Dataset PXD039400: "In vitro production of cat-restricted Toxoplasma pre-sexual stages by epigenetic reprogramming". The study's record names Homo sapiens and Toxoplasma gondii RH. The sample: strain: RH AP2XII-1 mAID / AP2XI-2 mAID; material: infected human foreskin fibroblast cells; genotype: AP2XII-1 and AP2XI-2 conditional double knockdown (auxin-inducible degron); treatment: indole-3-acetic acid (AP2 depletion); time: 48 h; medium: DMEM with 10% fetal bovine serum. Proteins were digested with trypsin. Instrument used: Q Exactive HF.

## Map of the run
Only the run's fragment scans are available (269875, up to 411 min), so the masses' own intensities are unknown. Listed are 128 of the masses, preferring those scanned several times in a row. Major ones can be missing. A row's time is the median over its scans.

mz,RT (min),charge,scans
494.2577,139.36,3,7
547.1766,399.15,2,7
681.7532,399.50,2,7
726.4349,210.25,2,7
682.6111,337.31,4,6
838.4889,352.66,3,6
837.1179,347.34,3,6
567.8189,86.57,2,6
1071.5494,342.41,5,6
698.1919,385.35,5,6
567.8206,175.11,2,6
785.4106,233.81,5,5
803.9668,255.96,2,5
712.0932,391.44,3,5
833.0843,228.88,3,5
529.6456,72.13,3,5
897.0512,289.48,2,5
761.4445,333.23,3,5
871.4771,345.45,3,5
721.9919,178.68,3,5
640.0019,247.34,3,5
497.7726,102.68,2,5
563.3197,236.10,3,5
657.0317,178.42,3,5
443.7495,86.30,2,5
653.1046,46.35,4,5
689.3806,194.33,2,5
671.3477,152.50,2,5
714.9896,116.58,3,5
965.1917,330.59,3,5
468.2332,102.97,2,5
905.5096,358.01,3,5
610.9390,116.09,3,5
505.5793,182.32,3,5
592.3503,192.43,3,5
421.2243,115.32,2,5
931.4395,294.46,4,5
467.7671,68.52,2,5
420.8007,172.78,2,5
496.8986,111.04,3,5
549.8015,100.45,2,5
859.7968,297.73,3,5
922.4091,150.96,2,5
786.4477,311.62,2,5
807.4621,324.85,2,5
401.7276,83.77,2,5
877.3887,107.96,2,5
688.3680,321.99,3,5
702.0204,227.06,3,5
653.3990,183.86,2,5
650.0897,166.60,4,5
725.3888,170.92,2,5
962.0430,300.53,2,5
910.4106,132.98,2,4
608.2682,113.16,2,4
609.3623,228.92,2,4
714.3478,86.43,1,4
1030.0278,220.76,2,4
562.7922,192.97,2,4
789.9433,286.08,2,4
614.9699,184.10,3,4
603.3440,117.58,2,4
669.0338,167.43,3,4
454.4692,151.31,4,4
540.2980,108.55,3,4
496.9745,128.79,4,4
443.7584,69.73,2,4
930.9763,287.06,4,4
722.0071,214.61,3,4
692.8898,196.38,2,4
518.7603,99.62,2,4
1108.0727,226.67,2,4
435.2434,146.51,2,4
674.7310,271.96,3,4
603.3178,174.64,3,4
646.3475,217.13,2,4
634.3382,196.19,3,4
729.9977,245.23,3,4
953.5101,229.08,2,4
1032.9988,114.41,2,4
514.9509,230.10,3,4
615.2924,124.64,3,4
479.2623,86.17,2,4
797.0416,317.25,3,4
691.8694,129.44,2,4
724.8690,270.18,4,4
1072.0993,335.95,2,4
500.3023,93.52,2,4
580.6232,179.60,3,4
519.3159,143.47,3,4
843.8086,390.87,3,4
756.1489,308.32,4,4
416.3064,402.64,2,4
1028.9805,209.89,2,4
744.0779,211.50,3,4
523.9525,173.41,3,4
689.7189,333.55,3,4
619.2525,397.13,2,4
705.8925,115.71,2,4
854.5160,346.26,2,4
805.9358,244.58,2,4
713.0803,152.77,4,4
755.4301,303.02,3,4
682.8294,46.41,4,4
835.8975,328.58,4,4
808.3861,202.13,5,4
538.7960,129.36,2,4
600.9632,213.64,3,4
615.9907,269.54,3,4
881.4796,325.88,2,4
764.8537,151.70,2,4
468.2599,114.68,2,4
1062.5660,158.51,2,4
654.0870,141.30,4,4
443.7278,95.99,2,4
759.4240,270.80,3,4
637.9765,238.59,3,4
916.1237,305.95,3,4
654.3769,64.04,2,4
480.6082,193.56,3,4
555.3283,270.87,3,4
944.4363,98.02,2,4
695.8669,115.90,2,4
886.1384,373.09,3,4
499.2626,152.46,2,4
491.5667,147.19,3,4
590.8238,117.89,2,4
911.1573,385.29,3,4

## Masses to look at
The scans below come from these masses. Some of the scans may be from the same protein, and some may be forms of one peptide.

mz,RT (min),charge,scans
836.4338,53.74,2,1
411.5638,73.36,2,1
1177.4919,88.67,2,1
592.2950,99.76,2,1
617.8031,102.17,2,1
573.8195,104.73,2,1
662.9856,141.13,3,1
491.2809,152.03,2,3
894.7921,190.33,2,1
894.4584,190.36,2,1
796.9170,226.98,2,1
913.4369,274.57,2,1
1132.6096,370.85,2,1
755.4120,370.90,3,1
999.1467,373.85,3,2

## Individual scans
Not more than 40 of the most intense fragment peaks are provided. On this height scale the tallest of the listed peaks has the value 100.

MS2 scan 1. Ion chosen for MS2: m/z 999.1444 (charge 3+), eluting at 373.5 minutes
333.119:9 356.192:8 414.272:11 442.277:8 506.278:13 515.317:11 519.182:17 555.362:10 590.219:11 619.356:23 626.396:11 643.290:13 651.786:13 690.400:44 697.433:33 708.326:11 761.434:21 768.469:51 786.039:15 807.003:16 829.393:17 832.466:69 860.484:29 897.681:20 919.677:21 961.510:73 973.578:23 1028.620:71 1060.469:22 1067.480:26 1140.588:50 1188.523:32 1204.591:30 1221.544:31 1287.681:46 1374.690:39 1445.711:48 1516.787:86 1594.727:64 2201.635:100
Fragment matches: {"y4": 506.278, "y5 +I": 619.356, "y6 +A": 690.400, "y7 +A": 761.434, "y8 +A": 832.466, "y9 +E": 961.510, "y11 +DQ": 1204.591, "b2 +NW(diox)": 333.119, "b4 +AD": 519.182, "b5 +A": 590.219, "b9": 1060.469, "b10 +Q": 1188.523, "y4-CH4SO": 442.277, "y5-CH4SO": 555.362, "y6-CH4SO": 626.396, "y7-CH4SO": 697.433, "y8-CH4SO": 768.469, "y13-CH4SO": 1374.690, "int. IQN": 356.192}
Peptide call: NW(diox)ADAQTQIQNIAASFDQEAAAILM(ox)AR
Certainty: about even, 40%
From: Protein transport protein Sec23A (SEC23A, Q15436, Homo sapiens), if the peptide is right

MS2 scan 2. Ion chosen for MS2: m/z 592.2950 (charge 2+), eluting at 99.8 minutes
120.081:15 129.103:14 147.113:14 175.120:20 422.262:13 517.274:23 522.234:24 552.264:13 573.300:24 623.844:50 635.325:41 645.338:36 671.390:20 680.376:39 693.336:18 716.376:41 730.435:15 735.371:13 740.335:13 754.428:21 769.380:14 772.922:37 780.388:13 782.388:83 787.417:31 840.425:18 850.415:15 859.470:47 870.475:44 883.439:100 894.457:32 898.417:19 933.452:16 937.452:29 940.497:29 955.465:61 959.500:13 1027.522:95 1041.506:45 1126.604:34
Fragment matches: {"y1 +R": 175.120, "y4 +SEM": 522.234, "y5 +L": 635.325, "y6 +F": 782.388, "y7 +T": 883.439, "y9 +GT": 1041.506, "F immonium": 120.081}
Peptide call: AAGTTFLSEMR
Certainty: almost certain, 99%
From: Uncharacterized protein (TGVEG_289000, V4ZIU4, Toxoplasma gondii)
Likely co-fragmented peptide: AAGDVQQFTAAAQEAAAR (3+, m/z 592.63): y5 517.274, y6 645.338, y7 716.376, y10 959.500

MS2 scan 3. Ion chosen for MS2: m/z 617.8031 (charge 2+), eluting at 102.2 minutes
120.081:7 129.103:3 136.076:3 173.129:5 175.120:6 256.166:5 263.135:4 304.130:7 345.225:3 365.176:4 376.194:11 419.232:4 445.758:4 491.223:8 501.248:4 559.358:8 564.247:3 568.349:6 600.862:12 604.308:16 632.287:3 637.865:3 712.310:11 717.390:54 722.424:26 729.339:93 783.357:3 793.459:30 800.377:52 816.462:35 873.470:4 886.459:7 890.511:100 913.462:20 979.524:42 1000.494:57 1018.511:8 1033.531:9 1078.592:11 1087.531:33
Fragment matches: {"y1 +R": 175.120, "y3 +YY": 501.248, "y4 +M": 632.287, "y5 +P": 729.339, "y5^2": 365.176, "y6 +A": 800.377, "y7 +L": 913.462, "y8 +S": 1000.494, "y9 +S": 1087.531, "y5-NH3": 712.310, "y6-NH3": 783.357, "b3-H2O": 304.130, "F immonium": 120.081, "Y immonium": 136.076}
Peptide call: FSSLAPMYYR
Certainty: almost certain, 99%
From: Putative Ras-related protein Rab-5C (BN1205_070135, A0A125YVT5, Toxoplasma gondii)
Likely co-fragmented peptide: DDIPAYTLAVR (2+, m/z 617.33): y3 345.225, y5 559.358, y6 722.424, y7 793.459, y8 890.511

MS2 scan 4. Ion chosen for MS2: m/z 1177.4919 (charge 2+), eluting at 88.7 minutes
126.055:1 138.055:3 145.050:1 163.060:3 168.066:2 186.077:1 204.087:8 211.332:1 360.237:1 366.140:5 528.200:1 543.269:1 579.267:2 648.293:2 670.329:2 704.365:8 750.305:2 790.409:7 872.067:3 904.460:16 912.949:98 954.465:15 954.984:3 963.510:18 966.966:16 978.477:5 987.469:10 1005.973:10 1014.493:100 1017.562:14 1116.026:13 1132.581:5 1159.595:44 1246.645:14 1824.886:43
Fragment matches: no ion series assigned
Peptide call: no peptide assigned

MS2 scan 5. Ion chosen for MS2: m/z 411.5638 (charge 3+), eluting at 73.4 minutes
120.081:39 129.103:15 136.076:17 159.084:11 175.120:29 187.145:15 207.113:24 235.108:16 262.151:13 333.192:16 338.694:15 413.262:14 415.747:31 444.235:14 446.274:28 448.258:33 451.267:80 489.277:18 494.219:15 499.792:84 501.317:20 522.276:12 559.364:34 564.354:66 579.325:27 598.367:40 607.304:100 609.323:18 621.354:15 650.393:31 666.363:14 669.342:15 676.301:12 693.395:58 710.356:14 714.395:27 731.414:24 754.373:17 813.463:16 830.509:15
Fragment matches: {"y1 +R": 175.120, "y6": 731.414, "y7^2 +V": 415.747, "y8^2 +A": 451.267, "y9^2 +P": 499.792, "b2 +SF": 235.108, "y6-NH3": 714.395, "y7-NH3": 813.463, "a2": 207.113, "F immonium": 120.081}
Peptide call: SFPAVASELRR
Certainty: almost certain, 99%
From: Uncharacterized protein (TGVEG_289000, V4ZIU4, Toxoplasma gondii)

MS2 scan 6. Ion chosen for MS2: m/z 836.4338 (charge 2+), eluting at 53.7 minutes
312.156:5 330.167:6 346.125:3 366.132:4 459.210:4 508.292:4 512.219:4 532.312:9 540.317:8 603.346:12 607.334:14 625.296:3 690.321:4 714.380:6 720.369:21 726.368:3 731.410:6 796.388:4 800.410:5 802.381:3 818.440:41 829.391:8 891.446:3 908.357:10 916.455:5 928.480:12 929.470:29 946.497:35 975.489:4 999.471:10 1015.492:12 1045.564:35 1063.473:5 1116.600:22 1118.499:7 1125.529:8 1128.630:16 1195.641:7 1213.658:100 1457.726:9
Fragment matches: {"y6": 532.312, "y7 +A": 603.346, "y8 +Q": 731.410, "y9 +S": 818.440, "y10 +Q": 946.497, "y11 +V": 1045.564, "y12 +A": 1116.600, "y13 +P": 1213.658, "y13^2": 607.334, "y15 +DE": 1457.726, "b3 +LTD": 330.167, "b4 +E": 459.210, "b7 +PAV": 726.368, "y8-NH3": 714.380, "y10-H2O": 928.480, "y10-NH3": 929.470, "y13-H2O": 1195.641, "y15-H2O^2": 720.369, "b3-H2O": 312.156, "int. TDE": 346.125}
Peptide call: LTDEPAVQSQAGGLASK
Certainty: almost certain, 99%
From: Putative Ras-related protein Rab-5C (BN1205_070135, A0A125YVT5, Toxoplasma gondii)

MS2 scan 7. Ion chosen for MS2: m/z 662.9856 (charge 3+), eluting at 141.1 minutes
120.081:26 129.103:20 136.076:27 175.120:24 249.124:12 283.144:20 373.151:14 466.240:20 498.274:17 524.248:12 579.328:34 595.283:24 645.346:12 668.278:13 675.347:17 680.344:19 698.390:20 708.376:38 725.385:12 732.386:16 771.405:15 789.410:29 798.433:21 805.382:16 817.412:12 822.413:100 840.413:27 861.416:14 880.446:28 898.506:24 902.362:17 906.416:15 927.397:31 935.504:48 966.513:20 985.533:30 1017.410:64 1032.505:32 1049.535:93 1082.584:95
Fragment matches: {"y1 +R": 175.120, "y4 +SFD": 524.248, "y5 +A": 595.283, "y8 +SNM": 927.397, "F immonium": 120.081, "Y immonium": 136.076}
Peptide call: GAAAAIVVYDQSNMASFDR as its M+1 isotope
Certainty: about even, 60%
From: Putative Ras-related protein Rab-5C (BN1205_070135, A0A125YVT5, Toxoplasma gondii), if the peptide is right

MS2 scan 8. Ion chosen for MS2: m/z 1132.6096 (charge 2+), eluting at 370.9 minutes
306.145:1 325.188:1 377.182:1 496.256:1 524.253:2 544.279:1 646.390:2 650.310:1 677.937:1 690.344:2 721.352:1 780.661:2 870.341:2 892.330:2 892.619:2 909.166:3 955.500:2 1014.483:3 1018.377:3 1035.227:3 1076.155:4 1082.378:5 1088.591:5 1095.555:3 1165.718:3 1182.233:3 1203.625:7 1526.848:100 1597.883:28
Fragment matches: {"y6": 646.390, "y10": 1088.591, "y11 +D": 1203.625, "y14 +PIL": 1526.848, "y15 +A": 1597.883, "b7-NH3": 650.310, "b8-NH3": 721.352, "int. PNL": 325.188}
Peptide call: ASPSPNLAPILDEALEASSLLR
Certainty: about even, 60%
From: Uncharacterized protein (TGVEG_289000, V4ZIU4, Toxoplasma gondii), if the peptide is right

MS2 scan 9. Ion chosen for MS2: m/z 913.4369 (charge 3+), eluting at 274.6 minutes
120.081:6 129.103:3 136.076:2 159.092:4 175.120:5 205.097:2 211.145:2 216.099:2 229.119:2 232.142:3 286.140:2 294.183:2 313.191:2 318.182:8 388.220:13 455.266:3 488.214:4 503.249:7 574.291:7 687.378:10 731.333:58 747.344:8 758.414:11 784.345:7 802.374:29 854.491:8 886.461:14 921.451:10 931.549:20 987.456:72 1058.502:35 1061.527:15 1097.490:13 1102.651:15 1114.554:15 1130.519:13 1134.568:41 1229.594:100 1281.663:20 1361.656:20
Fragment matches: {"y1 +R": 175.120, "y2 +G": 232.142, "y5 +QVD": 574.291, "y6 +L": 687.378, "y7 +A": 758.414, "y8 +Q": 886.461, "y10 +FT": 1134.568, "y11 +F": 1281.663, "b2 +NT": 216.099, "F immonium": 120.081}
Peptide call: NTFSDTM(ox)ETTIGAAFFTQALQVDGR as its M+1 isotope
Certainty: highly likely, 90%
From: Putative Ras-related protein Rab-5C (BN1205_070135, A0A125YVT5, Toxoplasma gondii)

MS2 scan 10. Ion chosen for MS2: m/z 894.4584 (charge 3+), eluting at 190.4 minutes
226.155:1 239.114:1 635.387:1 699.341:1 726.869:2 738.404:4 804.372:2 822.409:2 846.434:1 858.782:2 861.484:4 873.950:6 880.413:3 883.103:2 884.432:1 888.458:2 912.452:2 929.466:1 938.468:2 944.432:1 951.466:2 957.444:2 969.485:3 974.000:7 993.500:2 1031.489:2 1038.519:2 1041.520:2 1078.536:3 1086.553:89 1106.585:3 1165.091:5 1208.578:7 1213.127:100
Fragment matches: {"y5": 635.387, "y7 +PE": 861.484, "y12^2": 738.404, "y15^2 +GVD": 873.950, "y16^2 +E": 938.468, "y17^2 +A": 974.000, "y19^2 +PQ": 1086.553, "y22^2 +PGV": 1213.127, "y16-H2O^2": 929.466, "b2-H2O": 239.114, "precursor-H2O^3": 888.458}
Peptide call: QQPGVPQAEGVDREETVPELLSFR
Certainty: highly likely, 90%
From: Uncharacterized protein (TGVEG_289000, V4ZIU4, Toxoplasma gondii)

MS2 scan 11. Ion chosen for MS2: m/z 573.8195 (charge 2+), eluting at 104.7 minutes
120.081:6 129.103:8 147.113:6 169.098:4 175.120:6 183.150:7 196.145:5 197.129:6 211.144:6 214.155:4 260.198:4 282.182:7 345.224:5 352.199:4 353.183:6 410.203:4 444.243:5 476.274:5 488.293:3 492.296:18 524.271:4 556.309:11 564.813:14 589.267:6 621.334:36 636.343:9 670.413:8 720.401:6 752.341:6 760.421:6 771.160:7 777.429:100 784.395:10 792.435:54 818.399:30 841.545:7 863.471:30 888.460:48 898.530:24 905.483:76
Fragment matches: {"y1 +R": 175.120, "y3 +LG": 345.224, "y4 +F": 492.296, "y5 +E": 621.334, "y6 +V": 720.401, "y7 +G": 777.429, "y8 +Q": 905.483, "y8-NH3": 888.460, "y8-H2O^2": 444.243, "b3-H2O": 352.199, "b3-NH3": 353.183, "b4-NH3": 410.203, "b7-H2O": 784.395, "a2": 214.155, "precursor-H2O^2": 564.813, "F immonium": 120.081}
Peptide call: QLQGVEFLGR
Certainty: almost certain, 99%
From: RNA recognition motif-containing protein (TGVEG_208970, A0A125YWZ5, Toxoplasma gondii)

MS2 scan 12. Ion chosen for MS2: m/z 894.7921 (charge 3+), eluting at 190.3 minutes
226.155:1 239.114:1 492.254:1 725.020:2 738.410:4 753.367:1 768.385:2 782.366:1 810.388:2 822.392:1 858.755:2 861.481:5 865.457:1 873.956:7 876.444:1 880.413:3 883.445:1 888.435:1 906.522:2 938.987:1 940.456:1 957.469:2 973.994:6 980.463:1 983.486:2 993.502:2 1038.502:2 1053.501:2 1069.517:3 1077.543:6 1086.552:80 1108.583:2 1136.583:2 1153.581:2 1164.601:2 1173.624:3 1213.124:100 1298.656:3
Fragment matches: {"y7": 861.481, "y15^2": 873.956, "y17^2 +AE": 973.994, "y19^2 +PQ": 1086.552, "y21^2 +GV": 1164.601, "y22^2 +P": 1213.124, "y10-NH3": 1173.624, "y19-H2O^2": 1077.543, "b2-H2O": 239.114, "b5-H2O": 492.254}
Peptide call: QQPGVPQAEGVDREETVPELLSFR as its M+1 isotope
Certainty: highly likely, 90%
From: Uncharacterized protein (TGVEG_289000, V4ZIU4, Toxoplasma gondii)

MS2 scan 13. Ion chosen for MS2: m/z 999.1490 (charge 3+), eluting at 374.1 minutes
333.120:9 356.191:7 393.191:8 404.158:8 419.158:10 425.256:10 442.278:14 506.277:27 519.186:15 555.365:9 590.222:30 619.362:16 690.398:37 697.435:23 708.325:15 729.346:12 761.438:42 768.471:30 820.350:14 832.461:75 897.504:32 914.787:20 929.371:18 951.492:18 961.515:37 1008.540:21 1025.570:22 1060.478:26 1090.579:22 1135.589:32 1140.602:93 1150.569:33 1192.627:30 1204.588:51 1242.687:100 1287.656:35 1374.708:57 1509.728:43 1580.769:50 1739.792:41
Fragment matches: {"y3 +M(ox)AR": 393.191, "y4 +L": 506.277, "y5 +I": 619.362, "y6 +A": 690.398, "y7 +A": 761.438, "y8 +A": 832.461, "y9 +E": 961.515, "y11 +DQ": 1204.588, "y14 +ASF": 1509.728, "y15 +A": 1580.769, "b2 +NW(diox)": 333.120, "b3 +A": 404.158, "b4 +D": 519.186, "b5 +A": 590.222, "b9": 1060.478, "y4-CH4SO": 442.278, "y5-CH4SO": 555.365, "y7-CH4SO": 697.435, "y8-CH4SO": 768.471, "y10-CH4SO": 1025.570, "y11-CH4SO": 1140.602, "y13-CH4SO": 1374.708, "y24-H2O^2": 1287.656, "b8-H2O": 929.371, "int. IQN": 356.191}
Peptide call: NW(diox)ADAQTQIQNIAASFDQEAAAILM(ox)AR
Certainty: highly likely, 85%
From: Protein transport protein Sec23A (SEC23A, Q15436, Homo sapiens)

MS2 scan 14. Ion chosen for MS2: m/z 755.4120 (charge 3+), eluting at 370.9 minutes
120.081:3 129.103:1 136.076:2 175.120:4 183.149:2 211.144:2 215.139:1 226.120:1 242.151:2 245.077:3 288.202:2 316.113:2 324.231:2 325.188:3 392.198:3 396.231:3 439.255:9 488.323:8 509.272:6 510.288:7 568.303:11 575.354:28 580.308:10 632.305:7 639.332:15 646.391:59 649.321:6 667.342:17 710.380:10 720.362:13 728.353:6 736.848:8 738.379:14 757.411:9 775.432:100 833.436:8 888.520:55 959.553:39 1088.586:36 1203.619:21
Fragment matches: {"y1 +R": 175.120, "y2 +L": 288.202, "y4 +SL": 488.323, "y5 +S": 575.354, "y6 +A": 646.391, "y7 +E": 775.432, "y8 +L": 888.520, "y9 +A": 959.553, "y10 +E": 1088.586, "y11 +D": 1203.619, "b7": 667.342, "b8 +A": 738.379, "y7-H2O": 757.411, "b7-H2O": 649.321, "b8-H2O": 720.362, "a8": 710.380, "int. PI-CO": 183.149, "int. PI": 211.144, "int. DE": 245.077, "int. DEA": 316.113, "int. PIL": 324.231, "int. PNL": 325.188, "int. PILD": 439.255, "int. PSPNL": 509.272, "int. PILDE": 568.303, "int. PSPNLA": 580.308, "int. PILDEA": 639.332}
Peptide call: ASPSPNLAPILDEALEASSLLR
Certainty: almost certain, 99%
From: Uncharacterized protein (TGVEG_289000, V4ZIU4, Toxoplasma gondii)

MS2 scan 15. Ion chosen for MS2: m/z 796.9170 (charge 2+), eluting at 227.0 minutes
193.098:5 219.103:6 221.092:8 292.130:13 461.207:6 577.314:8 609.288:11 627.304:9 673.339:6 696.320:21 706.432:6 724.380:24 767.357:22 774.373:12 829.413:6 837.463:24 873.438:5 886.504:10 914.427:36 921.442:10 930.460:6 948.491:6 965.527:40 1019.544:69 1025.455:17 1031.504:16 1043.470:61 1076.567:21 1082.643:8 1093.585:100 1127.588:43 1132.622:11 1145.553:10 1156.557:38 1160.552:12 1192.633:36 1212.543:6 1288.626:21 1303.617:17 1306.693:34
Fragment matches: {"y5": 577.314, "y6 +F": 724.380, "y7 +L": 837.463, "y8 +Q": 965.527, "y9 +Q": 1093.585, "y10 +V": 1192.633, "y11 +N": 1306.693, "y8-NH3": 948.491, "y9-NH3": 1076.567}
Peptide call: TGQNVQQLFSMIAR
Certainty: almost certain, 99%
From: Putative Ras-related protein Rab-5C (BN1205_070135, A0A125YVT5, Toxoplasma gondii)
Likely co-fragmented peptide: GYAFIEFASFEDAK (2+, m/z 797.88): b2 221.092, b3 292.130, y5 609.288, y6 696.320, y7 767.357, y8 914.427, y9 1043.470, y10 1156.557, y11 1303.617

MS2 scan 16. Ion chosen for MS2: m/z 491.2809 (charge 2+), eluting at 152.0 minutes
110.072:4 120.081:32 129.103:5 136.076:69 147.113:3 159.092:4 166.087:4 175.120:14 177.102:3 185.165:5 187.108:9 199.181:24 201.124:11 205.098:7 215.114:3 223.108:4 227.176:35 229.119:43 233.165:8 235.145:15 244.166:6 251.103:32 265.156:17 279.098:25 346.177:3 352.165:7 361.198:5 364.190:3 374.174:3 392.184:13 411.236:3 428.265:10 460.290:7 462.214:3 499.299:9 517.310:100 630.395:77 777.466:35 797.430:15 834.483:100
Fragment matches: {"y1 +R": 175.120, "y4 +TIA": 460.290, "y5 +G": 517.310, "y6 +L": 630.395, "y7 +F": 777.466, "y8 +G": 834.483, "b2 +FG": 205.098, "b3 +F": 352.165, "y5-H2O": 499.299, "a2": 177.102, "F immonium": 120.081}
Peptide call: FGFLGTIAR
Certainty: almost certain, 99%
From: Mitochondrial carrier domain-containing protein (BN1205_102650, B6KFP5, Toxoplasma gondii)

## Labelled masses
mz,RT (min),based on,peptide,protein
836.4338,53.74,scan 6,LTDEPAVQSQAGGLASK,Putative Ras-related protein Rab-5C (A0A125YVT5)
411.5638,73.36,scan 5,SFPAVASELRR,Uncharacterized protein (V4ZIU4)
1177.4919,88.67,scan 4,no label,-
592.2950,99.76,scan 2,AAGTTFLSEMR,Uncharacterized protein (V4ZIU4)
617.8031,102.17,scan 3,FSSLAPMYYR,Putative Ras-related protein Rab-5C (A0A125YVT5)
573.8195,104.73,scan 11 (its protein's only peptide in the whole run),QLQGVEFLGR,RNA recognition motif-containing protein (A0A125YWZ5) (rests on one peptide)
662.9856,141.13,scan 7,GAAAAIVVYDQSNMASFDR as its M+1 isotope (uncertain),"Putative Ras-related protein Rab-5C (A0A125YVT5), if the peptide is right"
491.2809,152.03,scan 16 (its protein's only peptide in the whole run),FGFLGTIAR,Mitochondrial carrier domain-containing protein (B6KFP5) (rests on one peptide)
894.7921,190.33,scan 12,QQPGVPQAEGVDREETVPELLSFR as its M+1 isotope,Uncharacterized protein (V4ZIU4)
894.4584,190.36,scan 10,QQPGVPQAEGVDREETVPELLSFR,Uncharacterized protein (V4ZIU4)
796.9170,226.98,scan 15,TGQNVQQLFSMIAR,Putative Ras-related protein Rab-5C (A0A125YVT5)
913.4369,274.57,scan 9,NTFSDTM(ox)ETTIGAAFFTQALQVDGR as its M+1 isotope,Putative Ras-related protein Rab-5C (A0A125YVT5)
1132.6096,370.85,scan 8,ASPSPNLAPILDEALEASSLLR (uncertain),"Uncharacterized protein (V4ZIU4), if the peptide is right"
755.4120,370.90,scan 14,ASPSPNLAPILDEALEASSLLR,Uncharacterized protein (V4ZIU4)
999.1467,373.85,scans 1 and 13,NW(diox)ADAQTQIQNIAASFDQEAAAILM(ox)AR,SEC23A

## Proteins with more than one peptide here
- Scans 2, 5, 10, 12 and 14: 4 peptides of Uncharacterized protein (TGVEG_289000, V4ZIU4, Toxoplasma gondii). These scans cover residues 777-787, 881-904, 916-926 and 1114-1135 of its 1153 residues. Scan 8 may belong here too.
- Scans 3, 6, 9 and 15: 4 peptides of Putative Ras-related protein Rab-5C (BN1205_070135, A0A125YVT5, Toxoplasma gondii). These scans cover residues 63-87, 102-111, 185-198 and 219-235 of its 243 residues. Scan 7 may belong here too.